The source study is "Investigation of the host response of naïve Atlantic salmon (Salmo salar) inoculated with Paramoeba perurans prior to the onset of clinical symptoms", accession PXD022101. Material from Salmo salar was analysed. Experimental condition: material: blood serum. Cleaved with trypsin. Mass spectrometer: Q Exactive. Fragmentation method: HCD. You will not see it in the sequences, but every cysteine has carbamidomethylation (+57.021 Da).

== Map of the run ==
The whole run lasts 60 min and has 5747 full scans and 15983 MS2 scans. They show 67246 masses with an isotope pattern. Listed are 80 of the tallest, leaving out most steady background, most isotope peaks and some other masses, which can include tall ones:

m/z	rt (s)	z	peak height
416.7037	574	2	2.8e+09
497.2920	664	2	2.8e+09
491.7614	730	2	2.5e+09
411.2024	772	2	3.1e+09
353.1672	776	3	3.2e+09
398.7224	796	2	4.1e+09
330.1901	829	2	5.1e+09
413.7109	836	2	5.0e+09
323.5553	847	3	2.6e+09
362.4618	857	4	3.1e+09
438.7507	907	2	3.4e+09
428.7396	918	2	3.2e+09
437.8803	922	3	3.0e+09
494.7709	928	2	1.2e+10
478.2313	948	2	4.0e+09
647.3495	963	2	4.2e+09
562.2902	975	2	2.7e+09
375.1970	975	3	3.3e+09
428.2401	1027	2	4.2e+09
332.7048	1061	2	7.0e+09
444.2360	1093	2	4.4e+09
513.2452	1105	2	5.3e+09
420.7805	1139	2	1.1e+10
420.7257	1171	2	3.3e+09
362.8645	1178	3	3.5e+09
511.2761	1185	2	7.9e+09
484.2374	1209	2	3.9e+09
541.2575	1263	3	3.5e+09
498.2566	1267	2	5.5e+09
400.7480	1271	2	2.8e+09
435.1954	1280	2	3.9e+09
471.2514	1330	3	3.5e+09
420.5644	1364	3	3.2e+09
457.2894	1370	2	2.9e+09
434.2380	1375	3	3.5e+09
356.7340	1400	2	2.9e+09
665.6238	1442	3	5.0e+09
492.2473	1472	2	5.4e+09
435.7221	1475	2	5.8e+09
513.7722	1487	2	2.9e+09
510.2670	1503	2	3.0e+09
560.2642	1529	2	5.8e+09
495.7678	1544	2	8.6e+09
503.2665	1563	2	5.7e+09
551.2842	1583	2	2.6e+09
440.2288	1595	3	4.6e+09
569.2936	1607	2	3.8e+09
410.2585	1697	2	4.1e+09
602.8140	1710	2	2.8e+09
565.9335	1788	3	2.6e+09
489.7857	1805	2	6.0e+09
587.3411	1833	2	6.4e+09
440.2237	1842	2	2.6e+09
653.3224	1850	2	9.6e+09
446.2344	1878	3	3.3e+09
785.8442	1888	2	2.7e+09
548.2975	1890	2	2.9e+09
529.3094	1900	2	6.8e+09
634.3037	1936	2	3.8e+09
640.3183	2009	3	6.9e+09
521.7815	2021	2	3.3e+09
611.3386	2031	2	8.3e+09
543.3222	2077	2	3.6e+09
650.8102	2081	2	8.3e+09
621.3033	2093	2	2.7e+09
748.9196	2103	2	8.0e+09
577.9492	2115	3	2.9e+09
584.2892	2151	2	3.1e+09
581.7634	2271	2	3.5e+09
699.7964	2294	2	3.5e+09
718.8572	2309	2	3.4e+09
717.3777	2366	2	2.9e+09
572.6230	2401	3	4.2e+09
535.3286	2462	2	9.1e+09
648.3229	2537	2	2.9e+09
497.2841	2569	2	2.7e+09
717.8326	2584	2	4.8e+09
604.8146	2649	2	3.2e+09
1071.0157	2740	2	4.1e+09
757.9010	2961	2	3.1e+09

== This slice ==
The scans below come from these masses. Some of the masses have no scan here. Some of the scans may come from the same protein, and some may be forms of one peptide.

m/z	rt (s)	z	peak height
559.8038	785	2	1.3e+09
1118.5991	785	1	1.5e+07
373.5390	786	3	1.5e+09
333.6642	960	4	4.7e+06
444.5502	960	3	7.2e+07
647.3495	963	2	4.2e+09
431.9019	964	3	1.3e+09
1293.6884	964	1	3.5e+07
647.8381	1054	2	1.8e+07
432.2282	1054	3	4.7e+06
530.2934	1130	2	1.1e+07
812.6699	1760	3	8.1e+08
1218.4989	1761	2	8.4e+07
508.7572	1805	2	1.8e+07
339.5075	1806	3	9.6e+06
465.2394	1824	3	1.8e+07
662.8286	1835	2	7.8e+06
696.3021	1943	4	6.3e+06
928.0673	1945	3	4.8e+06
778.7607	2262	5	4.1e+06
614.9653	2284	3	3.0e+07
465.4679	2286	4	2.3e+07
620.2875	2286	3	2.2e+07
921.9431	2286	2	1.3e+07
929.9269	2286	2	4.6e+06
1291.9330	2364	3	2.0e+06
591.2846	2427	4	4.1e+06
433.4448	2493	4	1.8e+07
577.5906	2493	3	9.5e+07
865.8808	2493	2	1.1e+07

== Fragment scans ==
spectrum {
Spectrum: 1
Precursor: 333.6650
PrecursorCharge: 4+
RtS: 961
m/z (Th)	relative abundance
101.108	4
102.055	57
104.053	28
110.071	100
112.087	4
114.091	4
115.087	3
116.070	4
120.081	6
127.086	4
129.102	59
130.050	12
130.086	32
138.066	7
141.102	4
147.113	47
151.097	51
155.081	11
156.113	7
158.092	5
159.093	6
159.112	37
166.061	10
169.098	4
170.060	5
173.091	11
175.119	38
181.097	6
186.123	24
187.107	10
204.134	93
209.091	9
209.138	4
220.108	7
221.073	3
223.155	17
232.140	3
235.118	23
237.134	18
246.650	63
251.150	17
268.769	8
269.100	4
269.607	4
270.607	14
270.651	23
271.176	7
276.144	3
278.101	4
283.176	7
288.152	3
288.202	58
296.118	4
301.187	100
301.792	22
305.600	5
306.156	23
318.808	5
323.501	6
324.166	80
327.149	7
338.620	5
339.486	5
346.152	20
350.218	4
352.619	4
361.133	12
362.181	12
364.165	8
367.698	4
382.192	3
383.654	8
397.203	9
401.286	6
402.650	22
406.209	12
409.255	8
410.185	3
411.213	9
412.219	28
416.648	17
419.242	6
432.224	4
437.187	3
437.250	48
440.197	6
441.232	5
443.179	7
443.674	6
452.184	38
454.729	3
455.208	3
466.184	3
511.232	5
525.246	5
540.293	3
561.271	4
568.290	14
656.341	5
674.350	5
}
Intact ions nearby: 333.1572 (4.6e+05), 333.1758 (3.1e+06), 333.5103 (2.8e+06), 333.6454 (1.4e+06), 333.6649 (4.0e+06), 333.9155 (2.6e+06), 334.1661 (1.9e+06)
Explained peaks: no ion series assigned
Interpretation: unidentified

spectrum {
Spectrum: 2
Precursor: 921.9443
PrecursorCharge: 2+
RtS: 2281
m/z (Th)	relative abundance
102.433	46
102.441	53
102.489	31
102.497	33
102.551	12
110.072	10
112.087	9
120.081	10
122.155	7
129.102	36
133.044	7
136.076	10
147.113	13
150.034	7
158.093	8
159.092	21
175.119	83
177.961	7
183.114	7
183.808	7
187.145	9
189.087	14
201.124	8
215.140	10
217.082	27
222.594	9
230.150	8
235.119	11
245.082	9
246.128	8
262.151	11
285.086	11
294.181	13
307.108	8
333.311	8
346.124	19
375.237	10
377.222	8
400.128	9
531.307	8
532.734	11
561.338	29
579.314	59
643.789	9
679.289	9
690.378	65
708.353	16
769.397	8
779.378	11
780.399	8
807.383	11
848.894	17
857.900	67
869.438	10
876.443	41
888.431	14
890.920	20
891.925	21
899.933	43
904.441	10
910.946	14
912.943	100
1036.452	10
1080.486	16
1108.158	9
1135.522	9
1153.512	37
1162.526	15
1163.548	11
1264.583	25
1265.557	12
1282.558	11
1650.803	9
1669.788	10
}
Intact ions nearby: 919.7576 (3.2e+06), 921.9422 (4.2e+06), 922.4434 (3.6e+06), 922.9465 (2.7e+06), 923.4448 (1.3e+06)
Explained peaks: y1 (175.12); y2 (262.15); y3 (375.24); y5 (561.34); y6 (690.38); y8 (876.44); y11 (1264.58); y14^2 (807.38); y15^2 (857.90); b2 (230.15); b5 (579.31); b6 (708.35); b10 (1153.51); b11 (1282.56); y1-NH3 (158.09); y15-H2O^2 (848.89); precursor-H2O^2 (912.94); LS-H2O internal (183.11); TL-CO internal (187.15); ES-CO internal (189.09); LS internal (201.12); TL internal (215.14); ES internal (217.08); immonium R-NH3 (112.09); immonium C(cam) (133.04)
Interpretation: KTLVDEVCADESVLSR and a sodium ion in place of a proton (+21.982 Da), position not fixed by the fragments, high
Protein: Albumin 2 (alb2, Q03156) (or a close relative)

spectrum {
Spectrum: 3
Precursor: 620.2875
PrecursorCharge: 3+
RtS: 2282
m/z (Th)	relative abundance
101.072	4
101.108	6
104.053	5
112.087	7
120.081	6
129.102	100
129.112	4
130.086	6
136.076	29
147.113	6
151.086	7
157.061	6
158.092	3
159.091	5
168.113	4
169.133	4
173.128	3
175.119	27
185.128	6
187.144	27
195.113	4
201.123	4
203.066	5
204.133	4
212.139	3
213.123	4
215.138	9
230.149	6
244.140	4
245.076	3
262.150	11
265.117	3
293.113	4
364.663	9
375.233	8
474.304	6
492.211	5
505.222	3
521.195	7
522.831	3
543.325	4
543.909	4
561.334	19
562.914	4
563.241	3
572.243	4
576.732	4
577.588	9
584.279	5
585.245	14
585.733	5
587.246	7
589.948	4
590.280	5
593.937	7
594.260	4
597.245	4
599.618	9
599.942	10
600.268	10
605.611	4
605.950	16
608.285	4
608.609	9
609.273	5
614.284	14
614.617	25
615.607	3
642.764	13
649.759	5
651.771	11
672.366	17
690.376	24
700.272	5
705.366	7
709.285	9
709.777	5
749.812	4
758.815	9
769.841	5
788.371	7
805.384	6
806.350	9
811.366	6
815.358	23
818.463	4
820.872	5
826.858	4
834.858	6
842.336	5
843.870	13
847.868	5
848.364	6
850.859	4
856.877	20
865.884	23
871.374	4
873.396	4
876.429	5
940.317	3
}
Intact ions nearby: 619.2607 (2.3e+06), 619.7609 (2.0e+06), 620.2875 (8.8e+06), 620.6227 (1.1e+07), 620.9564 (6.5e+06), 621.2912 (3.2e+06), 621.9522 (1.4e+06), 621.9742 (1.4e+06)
Relative to scan 2, this peptide measures about 15.97 Da heavier. Recurring here: scan 2's b2, y1, y2, y3, y5, y6 and y8. Shifted by that mass, divided by the ion's charge: that scan's y14^2 to 815.36, y15^2 to 865.88.
Explained peaks: y1 (175.12); y2 (262.15); y3 (375.23); y4 (474.30); y5 (561.33); y6 (690.38); y8 (876.43); y11^2 (651.77); y12^2 (709.29); y13^2 (758.82); y14^2 (815.36); y14^3 (543.91); y15^2 (865.88); y15^3 (577.59); b2 (230.15); b8^2 (492.21); b10^2 (585.25); b11^2 (649.76); y1-NH3 (158.09); y2-H2O (244.14); y5-H2O (543.33); y6-H2O (672.37); y7-NH3 (788.37); y11-H2O^2 (642.76); y12-H2O^2 (700.27); y13-H2O^2 (749.81); y15-H2O^2 (856.88); b2-H2O (212.14); b2-NH3 (213.12); b7-H2O (805.38); b7-NH3 (806.35); b10-NH3^2 (576.73); a1 (101.11); precursor-H2O^3 (614.28); precursor-NH3^3 (614.62); LS-CO internal (173.13); TL-CO internal (187.14); LS internal (201.12); TL internal (215.14); DE internal (245.08); immonium R-NH3 (112.09); immonium R (129.11)
Interpretation: KTLVDEVCADESVLSR plus a calcium ion in place of two protons (+37.947 Da), site not determined, high
Protein: Albumin 2 (alb2, Q03156) (or a close relative)

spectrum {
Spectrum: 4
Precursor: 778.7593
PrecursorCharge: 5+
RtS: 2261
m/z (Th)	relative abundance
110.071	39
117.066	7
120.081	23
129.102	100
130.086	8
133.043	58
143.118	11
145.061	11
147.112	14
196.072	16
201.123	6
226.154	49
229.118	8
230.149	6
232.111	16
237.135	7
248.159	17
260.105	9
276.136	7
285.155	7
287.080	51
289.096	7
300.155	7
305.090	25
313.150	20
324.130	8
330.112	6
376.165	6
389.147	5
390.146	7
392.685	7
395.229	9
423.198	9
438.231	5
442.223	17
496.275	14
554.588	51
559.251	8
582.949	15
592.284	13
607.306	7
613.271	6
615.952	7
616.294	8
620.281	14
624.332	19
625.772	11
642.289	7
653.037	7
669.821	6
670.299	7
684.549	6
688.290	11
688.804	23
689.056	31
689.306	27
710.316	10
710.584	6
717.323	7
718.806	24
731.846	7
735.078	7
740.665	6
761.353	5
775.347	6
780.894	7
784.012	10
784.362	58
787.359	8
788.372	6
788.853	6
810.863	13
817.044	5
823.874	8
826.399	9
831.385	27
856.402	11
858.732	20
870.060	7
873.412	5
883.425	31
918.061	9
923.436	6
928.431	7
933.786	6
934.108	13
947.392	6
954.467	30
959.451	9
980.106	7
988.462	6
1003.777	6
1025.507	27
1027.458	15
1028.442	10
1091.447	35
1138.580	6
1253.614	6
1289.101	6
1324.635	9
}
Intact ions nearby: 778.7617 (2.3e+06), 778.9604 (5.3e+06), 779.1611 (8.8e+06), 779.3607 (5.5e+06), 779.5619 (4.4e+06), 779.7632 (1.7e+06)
Explained peaks: y1 (147.11); y2 (248.16); y3 (395.23); y4 (496.28); y5 (624.33); y6 (784.36); y6^2 (392.69); y7 (883.43); y7^2 (442.22); y8 (954.47); y9 (1025.51); y10 (1138.58); y11 (1253.61); y12 (1324.64); y14^2 (780.89); y17^2 (988.46); y23^3 (858.73); y25^3 (933.79); b2 (145.06); b3 (305.09); b10 (1091.45); b25^3 (918.06); y1-H2O (129.10); y1-NH3 (130.09); y2-H2O (230.15); y5-NH3 (607.31); b3-H2O (287.08); a2 (117.07); precursor-NH3^5 (775.35); VEA internal (300.16); HAD internal (324.13); CVE internal (389.15); DVHA internal (423.20); KPDP internal (438.23); immonium H (110.07); immonium F (120.08); immonium C(cam) (133.04)
Interpretation: GSCVEAM(+15.99)KPDPKPDGLSEHYDVHADIAAVCQTFTK, very high
Protein: Albumin 2 (alb2, Q03156)

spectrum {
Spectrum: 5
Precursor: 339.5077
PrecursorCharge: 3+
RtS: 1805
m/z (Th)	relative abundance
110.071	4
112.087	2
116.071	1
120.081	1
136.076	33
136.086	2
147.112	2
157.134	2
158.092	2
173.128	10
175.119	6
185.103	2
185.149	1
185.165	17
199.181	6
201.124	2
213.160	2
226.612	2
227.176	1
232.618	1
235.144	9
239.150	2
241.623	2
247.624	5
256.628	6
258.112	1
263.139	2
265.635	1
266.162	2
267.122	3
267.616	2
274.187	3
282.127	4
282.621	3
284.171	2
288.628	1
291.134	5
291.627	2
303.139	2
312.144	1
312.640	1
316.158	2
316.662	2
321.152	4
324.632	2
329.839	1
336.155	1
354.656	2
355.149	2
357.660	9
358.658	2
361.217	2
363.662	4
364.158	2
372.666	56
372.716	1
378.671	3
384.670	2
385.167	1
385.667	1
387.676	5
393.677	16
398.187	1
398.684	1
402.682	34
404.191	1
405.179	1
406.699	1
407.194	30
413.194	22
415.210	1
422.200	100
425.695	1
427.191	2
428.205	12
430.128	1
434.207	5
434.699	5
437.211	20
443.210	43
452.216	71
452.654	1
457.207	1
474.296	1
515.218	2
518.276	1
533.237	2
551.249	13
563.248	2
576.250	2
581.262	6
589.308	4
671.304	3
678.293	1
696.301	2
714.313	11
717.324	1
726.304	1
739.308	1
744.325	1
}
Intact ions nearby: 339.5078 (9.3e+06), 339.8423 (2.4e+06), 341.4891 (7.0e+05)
Explained peaks: y1 (175.12); y2 (274.19); y3 (361.22); y5^2 (321.15); y6^2 (402.68); y7^2 (452.22); b2 (213.16); y1-NH3 (158.09); y5-H2O^2 (312.14); y5-NH3^2 (312.64); y6-H2O^2 (393.68); y7-H2O^2 (443.21); a2 (185.17); VYE(+37.95) internal (430.13); immonium R-NH3 (112.09); immonium Y (136.08)
Interpretation: LVYEISVR + a calcium ion in place of two protons (+37.947 Da) (site open), high
Protein: Albumin 2 (alb2, Q03156) (or a close relative)

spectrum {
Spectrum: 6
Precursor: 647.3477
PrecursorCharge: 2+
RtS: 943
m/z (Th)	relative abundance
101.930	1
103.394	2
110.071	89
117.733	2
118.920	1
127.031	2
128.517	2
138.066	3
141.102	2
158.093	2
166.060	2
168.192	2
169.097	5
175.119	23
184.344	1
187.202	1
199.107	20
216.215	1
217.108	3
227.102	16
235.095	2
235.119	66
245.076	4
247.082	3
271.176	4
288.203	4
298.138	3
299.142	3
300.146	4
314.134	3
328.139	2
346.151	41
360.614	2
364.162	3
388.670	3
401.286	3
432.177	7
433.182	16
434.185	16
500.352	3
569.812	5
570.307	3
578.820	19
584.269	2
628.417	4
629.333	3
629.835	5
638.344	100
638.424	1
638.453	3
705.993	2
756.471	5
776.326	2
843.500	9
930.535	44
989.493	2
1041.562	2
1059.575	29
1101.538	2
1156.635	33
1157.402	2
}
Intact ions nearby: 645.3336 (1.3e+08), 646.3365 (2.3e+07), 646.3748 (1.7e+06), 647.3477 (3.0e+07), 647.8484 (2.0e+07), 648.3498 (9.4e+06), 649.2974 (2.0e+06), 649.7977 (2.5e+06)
Explained peaks: y1 (175.12); y2 (288.20); y3 (401.29); y4 (500.35); y5 (628.42); y6 (756.47); y7 (843.50); y8 (930.54); y9 (1059.58); y10 (1156.64); y10^2 (578.82); b2 (235.12); b3 (364.16); y1-NH3 (158.09); y2-NH3 (271.18); y9-H2O (1041.56); y10-H2O^2 (569.81); y10-NH3^2 (570.31); b2-H2O (217.11); b3-H2O (346.15); b4-H2O (433.18); b7-H2O (776.33); b7-H2O^2 (388.67); precursor-H2O^2 (638.34); PE-CO internal (199.11); PE internal (227.10); PES internal (314.13); immonium H (110.07)
Interpretation: HPESSQQVILR, very high
Protein: Albumin 2 (alb2, Q03156) (or a close relative)

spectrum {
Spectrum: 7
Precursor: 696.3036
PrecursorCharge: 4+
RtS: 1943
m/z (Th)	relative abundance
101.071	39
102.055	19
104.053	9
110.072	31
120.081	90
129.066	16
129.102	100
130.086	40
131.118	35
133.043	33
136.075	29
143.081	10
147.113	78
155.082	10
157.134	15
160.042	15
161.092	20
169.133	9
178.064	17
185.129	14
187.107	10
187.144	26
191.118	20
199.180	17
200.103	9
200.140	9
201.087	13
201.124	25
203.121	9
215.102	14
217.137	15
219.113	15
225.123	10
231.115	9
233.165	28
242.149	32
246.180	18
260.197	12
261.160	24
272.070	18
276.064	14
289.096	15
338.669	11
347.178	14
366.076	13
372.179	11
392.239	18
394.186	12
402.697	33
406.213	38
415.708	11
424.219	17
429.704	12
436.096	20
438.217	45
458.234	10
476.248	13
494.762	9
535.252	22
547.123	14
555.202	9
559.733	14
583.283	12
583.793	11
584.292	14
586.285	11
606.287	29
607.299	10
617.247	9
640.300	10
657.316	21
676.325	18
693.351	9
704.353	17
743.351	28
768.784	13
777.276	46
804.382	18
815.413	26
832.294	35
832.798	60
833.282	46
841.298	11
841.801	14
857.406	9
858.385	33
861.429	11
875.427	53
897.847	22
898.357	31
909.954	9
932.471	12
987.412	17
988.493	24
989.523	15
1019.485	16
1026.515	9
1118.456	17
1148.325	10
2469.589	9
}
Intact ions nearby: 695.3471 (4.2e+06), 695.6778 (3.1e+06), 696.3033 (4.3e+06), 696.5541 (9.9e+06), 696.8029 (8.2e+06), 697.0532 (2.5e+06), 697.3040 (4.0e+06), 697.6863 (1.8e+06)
Explained peaks: y1 (147.11); y2 (246.18); y3 (406.21); y4 (535.25); y5 (606.29); y6 (743.35); y6^2 (372.18); y7 (858.39); y8 (987.41); y9 (1118.46); y9^2 (559.73); y10^2 (617.25); y12^2 (777.28); y13^2 (841.30); y14^2 (897.85); b2 (219.11); b4 (476.25); b6 (676.33); b6^2 (338.67); b7 (804.38); b7^2 (402.70); b8 (875.43); b8^2 (438.22); b9 (988.49); b9^2 (494.76); y1-H2O (129.10); y1-NH3 (130.09); y13-H2O^2 (832.29); y13-NH3^2 (832.80); b4-H2O (458.23); b7-NH3^2 (394.19); b8-H2O (857.41); b8-NH3^2 (429.70); a2 (191.12); AL-CO internal (157.13); AL internal (185.13); QA internal (200.10); AK internal (200.14); EA internal (201.09); LQ internal (242.15); CD internal (276.06); QC internal (289.10); CCD internal (436.10); immonium Q (101.07); immonium E (102.06); immonium M (104.05); immonium H (110.07); immonium F (120.08); immonium C(cam) (133.04); y13^2 13C (841.80)
Interpretation: FAKEAEQALLQCCDMEDHAECVK, very high
Protein: Albumin 2 (alb2, Q03156) (or a close relative)

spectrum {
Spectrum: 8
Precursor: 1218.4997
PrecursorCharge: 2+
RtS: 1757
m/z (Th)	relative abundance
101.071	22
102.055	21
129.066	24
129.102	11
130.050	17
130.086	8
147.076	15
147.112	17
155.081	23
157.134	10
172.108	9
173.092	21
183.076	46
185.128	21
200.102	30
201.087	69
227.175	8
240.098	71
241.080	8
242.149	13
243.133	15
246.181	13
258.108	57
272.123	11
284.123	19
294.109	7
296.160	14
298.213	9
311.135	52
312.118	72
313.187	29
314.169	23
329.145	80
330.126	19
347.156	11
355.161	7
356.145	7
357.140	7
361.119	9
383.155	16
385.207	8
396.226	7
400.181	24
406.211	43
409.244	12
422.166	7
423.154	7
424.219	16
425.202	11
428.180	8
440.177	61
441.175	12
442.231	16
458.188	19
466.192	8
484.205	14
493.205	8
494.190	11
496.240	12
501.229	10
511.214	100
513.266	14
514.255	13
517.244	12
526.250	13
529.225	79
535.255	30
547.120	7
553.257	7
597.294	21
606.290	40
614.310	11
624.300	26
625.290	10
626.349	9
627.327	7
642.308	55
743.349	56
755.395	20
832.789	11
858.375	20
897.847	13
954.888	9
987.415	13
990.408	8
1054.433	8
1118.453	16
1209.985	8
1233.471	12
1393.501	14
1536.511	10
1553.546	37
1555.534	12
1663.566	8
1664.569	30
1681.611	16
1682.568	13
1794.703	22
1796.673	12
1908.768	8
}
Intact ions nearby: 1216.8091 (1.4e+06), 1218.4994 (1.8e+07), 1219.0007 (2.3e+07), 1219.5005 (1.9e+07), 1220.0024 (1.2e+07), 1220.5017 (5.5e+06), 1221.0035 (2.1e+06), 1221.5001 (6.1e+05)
Against scan 7, this peptide measures about 346.20 Da lighter. Recurring here: that scan's y3, y4, y5, y6, y7, y8, y9 and y14^2. Shifted by that mass: scan 7's b6 to 330.13 (b3 here), b7 to 458.19 (b4 here), b8 to 529.23 (b5 here), b9 to 642.31 (b6 here).
Explained peaks: y1 (147.11); y2 (246.18); y3 (406.21); y4 (535.26); y5 (606.29); y6 (743.35); y7 (858.38); y8 (987.42); y9 (1118.45); y12 (1553.55); y13 (1681.61); y14 (1794.70); y14^2 (897.85); b2 (201.09); b3 (330.13); b4 (458.19); b5 (529.23); b6 (642.31); b7 (755.40); y1-H2O (129.10); y1-NH3 (130.09); y4-H2O (517.24); y12-NH3 (1536.51); y13-NH3 (1664.57); y13-NH3^2 (832.79); b2-H2O (183.08); b3-H2O (312.12); b4-H2O (440.18); b5-H2O (511.21); b6-H2O (624.30); a1 (102.06); a2 (173.09); a5 (501.23); a6 (614.31); precursor-NH3^2 (1209.99); AL-CO internal (157.13); QA-CO internal (172.11); AL internal (185.13); QA internal (200.10); LL internal (227.18); EQ-H2O internal (240.10); LQ internal (242.15); EQ internal (258.11); ALL internal (298.21); AEQ-H2O internal (311.14); QAL internal (313.19); AEQ internal (329.15); AEC internal (361.12); AEQA internal (400.18); EQAL internal (442.23); immonium Q (101.07)
Interpretation: EAEQALLQCCDMEDHAECVK, very high
Protein: Albumin 2 (alb2, Q03156) (or a close relative)

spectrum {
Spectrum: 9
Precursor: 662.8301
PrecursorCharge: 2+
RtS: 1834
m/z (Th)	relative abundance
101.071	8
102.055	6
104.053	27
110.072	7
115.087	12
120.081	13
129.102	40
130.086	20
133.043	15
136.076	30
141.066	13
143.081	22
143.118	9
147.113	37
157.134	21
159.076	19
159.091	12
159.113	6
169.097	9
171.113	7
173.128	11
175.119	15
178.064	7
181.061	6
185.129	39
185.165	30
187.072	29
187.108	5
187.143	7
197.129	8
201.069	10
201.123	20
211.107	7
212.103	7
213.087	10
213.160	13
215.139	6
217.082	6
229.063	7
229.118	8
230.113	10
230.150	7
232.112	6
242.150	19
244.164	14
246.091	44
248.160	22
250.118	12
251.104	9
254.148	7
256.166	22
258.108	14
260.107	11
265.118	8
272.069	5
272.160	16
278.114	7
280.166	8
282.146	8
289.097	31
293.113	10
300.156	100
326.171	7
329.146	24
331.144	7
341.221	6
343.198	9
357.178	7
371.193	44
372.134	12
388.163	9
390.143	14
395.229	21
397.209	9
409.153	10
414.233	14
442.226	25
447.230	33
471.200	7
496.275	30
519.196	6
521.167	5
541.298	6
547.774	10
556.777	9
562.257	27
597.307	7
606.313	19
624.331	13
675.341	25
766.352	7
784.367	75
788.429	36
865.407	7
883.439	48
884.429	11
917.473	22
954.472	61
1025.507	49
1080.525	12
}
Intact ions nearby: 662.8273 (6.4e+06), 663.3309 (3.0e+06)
Relative to scan 4, this peptide measures about 2565.11 Da lighter. Recurring here: that scan's y2, y3, y4, y5, y6, y7, y8 and y9.
Explained peaks: y1 (147.11); y2 (248.16); y3 (395.23); y4 (496.28); y5 (624.33); y6 (784.37); y7 (883.44); y8 (954.47); y9 (1025.51); b2 (187.07); b3 (300.16); b4 (371.19); b5 (442.23); b6 (541.30); y1-H2O (129.10); y1-NH3 (130.09); y2-H2O (230.15); y6-H2O (766.35); b3-H2O (282.15); a2 (159.08); a3 (272.16); a4 (343.20); a5 (414.23); AAV internal (242.15); IAA internal (256.17); AVC internal (331.14); CQT-H2O internal (372.13); VCQ internal (388.16); CQT internal (390.14); immonium Q (101.07); immonium F (120.08); immonium C(cam) (133.04)
Interpretation: ADIAAVCQTFTK, very high
Protein: Albumin 2 (alb2, Q03156) (or a close relative)

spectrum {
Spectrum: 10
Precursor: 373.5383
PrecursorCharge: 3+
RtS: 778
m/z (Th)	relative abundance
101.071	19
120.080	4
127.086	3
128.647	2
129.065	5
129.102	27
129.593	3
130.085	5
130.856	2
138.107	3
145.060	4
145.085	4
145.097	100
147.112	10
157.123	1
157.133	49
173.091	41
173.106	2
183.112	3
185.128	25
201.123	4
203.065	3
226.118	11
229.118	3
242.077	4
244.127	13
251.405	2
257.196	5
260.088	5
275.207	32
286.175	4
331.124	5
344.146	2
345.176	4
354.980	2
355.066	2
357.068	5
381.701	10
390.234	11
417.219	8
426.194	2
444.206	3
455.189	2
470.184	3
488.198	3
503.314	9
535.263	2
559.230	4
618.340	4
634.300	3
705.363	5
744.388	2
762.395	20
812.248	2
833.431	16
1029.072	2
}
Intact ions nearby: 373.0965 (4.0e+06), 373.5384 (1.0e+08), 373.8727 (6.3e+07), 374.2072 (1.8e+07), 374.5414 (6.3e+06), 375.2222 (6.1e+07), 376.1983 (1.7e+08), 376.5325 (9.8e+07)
Explained peaks: y1 (147.11); y2 (275.21); y2^2 (138.11); y3 (390.23); y4 (503.31); y5 (618.34); y7 (762.40); y7^2 (381.70); y8 (833.43); y8^2 (417.22); b2 (173.09); b3 (286.18); y1-H2O (129.10); y1-NH3 (130.09); y2-H2O (257.20); y2-NH3^2 (129.59); y7-H2O (744.39); a2 (145.10); AG-CO internal (101.07); AG internal (129.07); GS internal (145.06); AL-CO internal (157.13); AL internal (185.13); DI-CO internal (201.12); SD internal (203.07); DI internal (229.12); GSD-H2O internal (242.08); DK internal (244.13); GSD internal (260.09); AGSD internal (331.12); DID internal (344.15)
Interpretation: TALAGSDIDKK, very high
Protein: Albumin 2 (alb2, Q03156) (or a close relative)

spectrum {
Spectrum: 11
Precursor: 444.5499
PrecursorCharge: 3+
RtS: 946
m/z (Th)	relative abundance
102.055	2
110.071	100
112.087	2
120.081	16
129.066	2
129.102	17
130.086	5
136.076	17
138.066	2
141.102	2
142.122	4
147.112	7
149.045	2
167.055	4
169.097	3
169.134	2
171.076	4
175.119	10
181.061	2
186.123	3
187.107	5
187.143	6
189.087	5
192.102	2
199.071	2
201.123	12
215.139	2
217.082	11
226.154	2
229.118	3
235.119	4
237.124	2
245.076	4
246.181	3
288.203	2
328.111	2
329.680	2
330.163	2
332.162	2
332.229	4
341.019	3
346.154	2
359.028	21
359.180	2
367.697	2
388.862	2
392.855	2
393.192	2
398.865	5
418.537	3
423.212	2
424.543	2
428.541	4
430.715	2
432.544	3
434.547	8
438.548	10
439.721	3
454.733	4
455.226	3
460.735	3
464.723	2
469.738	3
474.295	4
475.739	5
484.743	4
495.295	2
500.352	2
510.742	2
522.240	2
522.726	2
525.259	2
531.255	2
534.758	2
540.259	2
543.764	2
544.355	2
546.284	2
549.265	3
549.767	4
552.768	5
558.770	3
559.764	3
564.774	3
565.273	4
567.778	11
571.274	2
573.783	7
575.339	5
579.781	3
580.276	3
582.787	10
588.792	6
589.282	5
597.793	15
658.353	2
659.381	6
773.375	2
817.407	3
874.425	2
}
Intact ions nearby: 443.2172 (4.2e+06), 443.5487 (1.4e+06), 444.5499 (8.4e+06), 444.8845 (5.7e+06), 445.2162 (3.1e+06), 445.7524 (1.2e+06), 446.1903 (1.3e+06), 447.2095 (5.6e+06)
Explained peaks: no ion series assigned
Interpretation: no reliable match

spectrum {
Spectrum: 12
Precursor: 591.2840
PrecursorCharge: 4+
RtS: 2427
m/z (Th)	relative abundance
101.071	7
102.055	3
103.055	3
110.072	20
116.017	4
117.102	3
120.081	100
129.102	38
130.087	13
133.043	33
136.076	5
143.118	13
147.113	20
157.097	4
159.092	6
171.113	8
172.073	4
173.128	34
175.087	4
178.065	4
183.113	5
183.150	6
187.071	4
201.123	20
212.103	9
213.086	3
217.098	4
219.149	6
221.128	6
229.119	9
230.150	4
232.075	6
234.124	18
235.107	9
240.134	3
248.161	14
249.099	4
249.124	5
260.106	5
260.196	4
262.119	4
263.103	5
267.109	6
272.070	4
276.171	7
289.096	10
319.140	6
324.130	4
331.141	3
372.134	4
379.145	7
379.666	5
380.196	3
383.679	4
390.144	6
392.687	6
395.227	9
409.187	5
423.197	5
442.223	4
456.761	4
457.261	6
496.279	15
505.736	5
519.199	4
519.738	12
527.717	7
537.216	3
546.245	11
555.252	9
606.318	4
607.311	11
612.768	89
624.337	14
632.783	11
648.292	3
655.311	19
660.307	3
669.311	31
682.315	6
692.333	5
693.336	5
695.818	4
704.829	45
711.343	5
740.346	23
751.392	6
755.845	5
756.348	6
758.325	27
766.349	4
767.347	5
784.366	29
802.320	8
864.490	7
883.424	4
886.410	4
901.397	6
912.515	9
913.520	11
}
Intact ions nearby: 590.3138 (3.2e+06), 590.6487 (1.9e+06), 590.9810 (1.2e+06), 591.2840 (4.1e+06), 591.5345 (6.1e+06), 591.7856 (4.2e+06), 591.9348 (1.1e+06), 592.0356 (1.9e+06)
Relative to scan 9, this peptide measures about 1037.46 Da heavier. Recurring here: scan 9's y1, y2, y3, y4, y5, y6 and y7.
Explained peaks: y1 (147.11); y2 (248.16); y3 (395.23); y4 (496.28); y5 (624.34); y6 (784.37); y6^2 (392.69); y7 (883.42); y7^2 (442.22); b2 (171.11); b8 (901.40); b9^2 (519.74); b10^2 (555.25); b11^2 (612.77); b12^2 (669.31); b13^2 (704.83); b14^2 (740.35); y1-H2O (129.10); y1-NH3 (130.09); y5-H2O (606.32); y5-NH3 (607.31); y6-H2O (766.35); y6-NH3 (767.35); y6-H2O^2 (383.68); b3-H2O (240.13); b10-H2O^2 (546.25); b12-H2O^2 (660.31); b13-H2O^2 (695.82); a2 (143.12); a3 (230.15); LS-CO internal (173.13); LS-H2O internal (183.11); AD internal (187.07); LS internal (201.12); TF-CO internal (221.13); DI internal (229.12); EH-H2O internal (249.10); TF internal (249.12); VC internal (260.11); EH internal (267.11); CQ internal (289.10); HAD internal (324.13); AVC internal (331.14); CQT-H2O internal (372.13); CQT internal (390.14); DVHA internal (423.20); CQTF internal (537.22); immonium Q (101.07); immonium E (102.06); immonium H (110.07); immonium F (120.08); immonium C(cam) (133.04); immonium Y (136.08)
Interpretation: GLSEHYDVHADIAAVCQTFTK, very high
Protein: Albumin 2 (alb2, Q03156)

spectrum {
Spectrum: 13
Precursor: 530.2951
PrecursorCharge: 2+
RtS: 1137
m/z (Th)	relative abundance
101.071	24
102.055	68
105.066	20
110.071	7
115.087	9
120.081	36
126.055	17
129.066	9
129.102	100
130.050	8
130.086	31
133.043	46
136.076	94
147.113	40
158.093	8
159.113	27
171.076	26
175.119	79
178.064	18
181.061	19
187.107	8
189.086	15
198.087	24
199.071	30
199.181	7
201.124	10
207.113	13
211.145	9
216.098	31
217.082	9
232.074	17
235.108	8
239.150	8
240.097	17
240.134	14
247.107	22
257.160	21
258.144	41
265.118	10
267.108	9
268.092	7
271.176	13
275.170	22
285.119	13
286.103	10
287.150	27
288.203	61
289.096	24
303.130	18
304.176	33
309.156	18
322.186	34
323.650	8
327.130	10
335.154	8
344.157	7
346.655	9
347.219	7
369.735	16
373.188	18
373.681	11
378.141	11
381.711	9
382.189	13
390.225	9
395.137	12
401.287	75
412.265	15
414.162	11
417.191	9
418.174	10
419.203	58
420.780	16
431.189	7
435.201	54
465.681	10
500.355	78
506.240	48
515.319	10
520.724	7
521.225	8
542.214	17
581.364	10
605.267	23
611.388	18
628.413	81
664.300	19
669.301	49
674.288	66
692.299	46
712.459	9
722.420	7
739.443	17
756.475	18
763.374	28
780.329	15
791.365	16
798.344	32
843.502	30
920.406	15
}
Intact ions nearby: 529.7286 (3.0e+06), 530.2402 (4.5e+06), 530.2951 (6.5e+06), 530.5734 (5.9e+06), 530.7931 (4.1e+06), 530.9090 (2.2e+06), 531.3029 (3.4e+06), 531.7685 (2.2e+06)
Relative to scan 6, the neutral mass is about 234.11 Da lighter. Shared peaks include scan 6's y1, y2, y3, y4, y5, y6 and y7.
Explained peaks: y1 (175.12); y2 (288.20); y3 (401.29); y4 (500.36); y5 (628.41); y6 (756.48); y7 (843.50); b2 (217.08); y1-NH3 (158.09); y2-NH3 (271.18); y5-NH3 (611.39); y6-NH3 (739.44); b2-H2O (199.07); b3-H2O (286.10); b4-H2O (414.16); b5-H2O (542.21); a1 (102.06); a2 (189.09); SSQ-H2O internal (285.12); SSQ internal (303.13); SQQ internal (344.16); SSQQ internal (431.19); immonium Q (101.07)
Interpretation: ESSQQVILR, very high
Protein: Albumin 2 (alb2, Q03156) (or a close relative)

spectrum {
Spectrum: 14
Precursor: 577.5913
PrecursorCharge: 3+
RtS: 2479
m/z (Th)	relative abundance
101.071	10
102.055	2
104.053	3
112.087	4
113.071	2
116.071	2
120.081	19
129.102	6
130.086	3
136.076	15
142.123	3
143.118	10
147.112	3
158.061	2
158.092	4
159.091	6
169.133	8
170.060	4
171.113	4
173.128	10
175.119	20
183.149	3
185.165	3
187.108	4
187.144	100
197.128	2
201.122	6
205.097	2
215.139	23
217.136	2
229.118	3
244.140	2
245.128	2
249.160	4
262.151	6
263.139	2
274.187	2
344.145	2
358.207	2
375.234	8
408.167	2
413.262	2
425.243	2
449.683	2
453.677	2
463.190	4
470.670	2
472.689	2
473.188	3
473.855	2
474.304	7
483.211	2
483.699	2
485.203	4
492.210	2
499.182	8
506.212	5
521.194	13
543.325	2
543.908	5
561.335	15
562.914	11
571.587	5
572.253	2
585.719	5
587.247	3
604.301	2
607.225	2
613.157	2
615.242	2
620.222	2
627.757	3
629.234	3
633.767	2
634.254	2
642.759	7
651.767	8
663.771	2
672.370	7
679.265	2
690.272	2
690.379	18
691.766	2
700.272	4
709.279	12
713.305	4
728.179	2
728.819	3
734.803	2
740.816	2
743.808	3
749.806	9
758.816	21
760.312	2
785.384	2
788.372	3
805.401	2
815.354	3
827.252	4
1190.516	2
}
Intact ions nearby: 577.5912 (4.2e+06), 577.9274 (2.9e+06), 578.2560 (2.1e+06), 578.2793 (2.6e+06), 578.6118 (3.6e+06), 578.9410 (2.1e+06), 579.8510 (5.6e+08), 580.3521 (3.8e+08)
Against scan 3, this peptide measures about 128.09 Da lighter. Recurring here: that scan's y4, y5, y6, y11^2, y12^2, y13^2, y14^2 and y14^3.
Explained peaks: y1 (175.12); y2 (262.15); y3 (375.23); y4 (474.30); y5 (561.34); y6 (690.38); y10^2 (587.25); y11^2 (651.77); y12^2 (709.28); y12^3 (473.19); y13^2 (758.82); y13^3 (506.21); y14^2 (815.35); y14^3 (543.91); b2 (215.14); y1-NH3 (158.09); y2-H2O (244.14); y3-NH3 (358.21); y5-H2O (543.33); y6-H2O (672.37); y11-H2O^2 (642.76); y12-H2O^2 (700.27); y13-H2O^2 (749.81); b2-H2O (197.13); a2 (187.14); precursor-H2O^3 (571.59); LS-CO internal (173.13); SV internal (187.11); LS internal (201.12); EV internal (229.12); VDE internal (344.15); immonium E (102.06); immonium R-NH3 (112.09)
Interpretation: TLVDEVCADESVLSR and a calcium ion in place of two protons (+37.947 Da), position not fixed by the fragments, high
Protein: Albumin 2 (alb2, Q03156) (or a close relative)

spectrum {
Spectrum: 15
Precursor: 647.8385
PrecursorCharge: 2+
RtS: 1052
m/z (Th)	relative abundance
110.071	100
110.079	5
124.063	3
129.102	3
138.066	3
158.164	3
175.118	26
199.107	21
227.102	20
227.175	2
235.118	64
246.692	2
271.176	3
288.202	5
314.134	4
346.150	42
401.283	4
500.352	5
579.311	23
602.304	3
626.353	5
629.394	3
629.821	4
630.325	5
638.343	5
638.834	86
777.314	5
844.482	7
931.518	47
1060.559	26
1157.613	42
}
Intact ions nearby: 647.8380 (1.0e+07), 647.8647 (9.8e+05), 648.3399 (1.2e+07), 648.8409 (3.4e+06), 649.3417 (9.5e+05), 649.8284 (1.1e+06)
Compared with scan 6, this peptide measures about 0.98 Da heavier. Recurring here: scan 6's b2, y1, y2, y3 and y4. Moved by the same mass: that scan's y5 to 629.39, y7 to 844.48, y8 to 931.52, y9 to 1060.56, y10 to 1157.61.
Explained peaks: y1 (175.12); y2 (288.20); y3 (401.28); y4 (500.35); y5 (629.39); y7 (844.48); y8 (931.52); y9 (1060.56); y10 (1157.61); y10^2 (579.31); b2 (235.12); y2-NH3 (271.18); b3-H2O (346.15); b7-H2O (777.31); precursor-H2O^2 (638.83); PE-CO internal (199.11); PE internal (227.10); IL internal (227.18); PES internal (314.13); immonium H (110.07)
Interpretation: HPESSQQ(+0.98)VILR, high
Protein: Albumin 2 (alb2, Q03156) (or a close relative)

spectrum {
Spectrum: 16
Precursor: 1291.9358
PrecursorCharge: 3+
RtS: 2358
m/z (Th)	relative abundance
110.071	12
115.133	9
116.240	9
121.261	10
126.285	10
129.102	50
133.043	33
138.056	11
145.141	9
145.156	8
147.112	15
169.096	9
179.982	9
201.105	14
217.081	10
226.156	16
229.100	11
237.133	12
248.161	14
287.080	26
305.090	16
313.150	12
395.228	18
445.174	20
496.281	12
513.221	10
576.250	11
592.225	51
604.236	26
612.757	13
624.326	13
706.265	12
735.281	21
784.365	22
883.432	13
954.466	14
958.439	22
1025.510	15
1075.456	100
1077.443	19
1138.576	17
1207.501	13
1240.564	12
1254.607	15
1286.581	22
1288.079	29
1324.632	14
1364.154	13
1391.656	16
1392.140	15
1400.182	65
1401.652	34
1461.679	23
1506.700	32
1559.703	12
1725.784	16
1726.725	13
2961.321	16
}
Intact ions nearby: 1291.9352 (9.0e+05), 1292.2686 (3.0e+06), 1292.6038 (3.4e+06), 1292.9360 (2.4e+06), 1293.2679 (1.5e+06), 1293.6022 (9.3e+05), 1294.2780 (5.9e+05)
Relative to scan 4, this peptide measures about 15.97 Da lighter. Recurring here: that scan's y4, y5, y6, y7, y8, y9, y10 and y12. Shifted by that mass: scan 4's b10 to 1075.46.
Explained peaks: y1 (147.11); y2 (248.16); y3 (395.23); y4 (496.28); y5 (624.33); y6 (784.37); y7 (883.43); y8 (954.47); y9 (1025.51); y10 (1138.58); y12 (1324.63); y25^2 (1400.18); b3 (305.09); b6 (604.24); b7 (735.28); b10 (1075.46); y1-H2O (129.10); y25-NH3^2 (1391.66); b3-H2O (287.08); SE internal (217.08); KP internal (226.16); VH internal (237.13); immonium H (110.07); immonium C(cam) (133.04)
Interpretation: GSCVEAMKPDPKPDGLSEHYDVHADIAAVCQTFTK, high
Protein: Albumin 2 (alb2, Q03156)

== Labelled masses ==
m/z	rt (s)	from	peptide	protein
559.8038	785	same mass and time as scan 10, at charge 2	TALAGSDIDKK	alb2 (or a close relative)
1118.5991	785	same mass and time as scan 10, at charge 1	TALAGSDIDKK	alb2 (or a close relative)
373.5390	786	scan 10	TALAGSDIDKK	alb2 (or a close relative)
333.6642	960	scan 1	unassigned	-
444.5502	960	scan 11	unassigned	-
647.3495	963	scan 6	HPESSQQVILR	alb2 (or a close relative)
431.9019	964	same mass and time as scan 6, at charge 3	HPESSQQVILR	alb2 (or a close relative)
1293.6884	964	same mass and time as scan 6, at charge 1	HPESSQQVILR	alb2 (or a close relative)
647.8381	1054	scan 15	HPESSQQ(+0.98)VILR	alb2 (or a close relative)
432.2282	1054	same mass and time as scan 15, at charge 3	HPESSQQ(+0.98)VILR	alb2 (or a close relative)
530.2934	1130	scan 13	ESSQQVILR	alb2 (or a close relative)
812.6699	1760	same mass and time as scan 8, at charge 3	EAEQALLQCCDMEDHAECVK	alb2 (or a close relative)
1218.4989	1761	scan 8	EAEQALLQCCDMEDHAECVK	alb2 (or a close relative)
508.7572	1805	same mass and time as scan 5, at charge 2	LVYEISVR and a calcium ion in place of two protons (+37.947 Da), position not fixed by the fragments	alb2 (or a close relative)
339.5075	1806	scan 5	LVYEISVR with a calcium ion in place of two protons (+37.947 Da); the site is not settled	alb2 (or a close relative)
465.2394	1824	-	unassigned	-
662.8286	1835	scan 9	ADIAAVCQTFTK	alb2 (or a close relative)
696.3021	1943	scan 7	FAKEAEQALLQCCDMEDHAECVK	alb2 (or a close relative)
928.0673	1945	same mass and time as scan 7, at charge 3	FAKEAEQALLQCCDMEDHAECVK	alb2 (or a close relative)
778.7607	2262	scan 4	GSCVEAM(+15.99)KPDPKPDGLSEHYDVHADIAAVCQTFTK	alb2
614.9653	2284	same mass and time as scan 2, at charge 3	KTLVDEVCADESVLSR with a sodium ion in place of a proton (+21.982 Da) (unlocalised)	alb2 (or a close relative)
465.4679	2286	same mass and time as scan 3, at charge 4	KTLVDEVCADESVLSR and a calcium ion in place of two protons (+37.947 Da), position not fixed by the fragments	alb2 (or a close relative)
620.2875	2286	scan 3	KTLVDEVCADESVLSR, carrying a calcium ion in place of two protons (+37.947 Da) at an undetermined site	alb2 (or a close relative)
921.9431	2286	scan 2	KTLVDEVCADESVLSR and a sodium ion in place of a proton (+21.982 Da), position not fixed by the fragments	alb2 (or a close relative)
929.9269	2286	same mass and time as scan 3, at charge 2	KTLVDEVCADESVLSR + a calcium ion in place of two protons (+37.947 Da) (site open)	alb2 (or a close relative)
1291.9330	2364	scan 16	GSCVEAMKPDPKPDGLSEHYDVHADIAAVCQTFTK	alb2
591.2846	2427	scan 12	GLSEHYDVHADIAAVCQTFTK	alb2
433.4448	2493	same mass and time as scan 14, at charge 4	TLVDEVCADESVLSR + a calcium ion in place of two protons (+37.947 Da) (site open)	alb2 (or a close relative)
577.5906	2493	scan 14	TLVDEVCADESVLSR + a calcium ion in place of two protons (+37.947 Da) (site open)	alb2 (or a close relative)
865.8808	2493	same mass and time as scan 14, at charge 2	TLVDEVCADESVLSR + a calcium ion in place of two protons (+37.947 Da) (site open)	alb2 (or a close relative)

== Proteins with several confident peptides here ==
- Scans 2, 3, 4, 5, 6, 7, 8, 9, 10, 12, 13, 14, 15 and 16: 11 peptides of Albumin 2 (alb2, Q03156). These scans cover residues 276-291, 307-341 and 350-402 of its 608 residues. 9 of the peptides could also come from a close relative.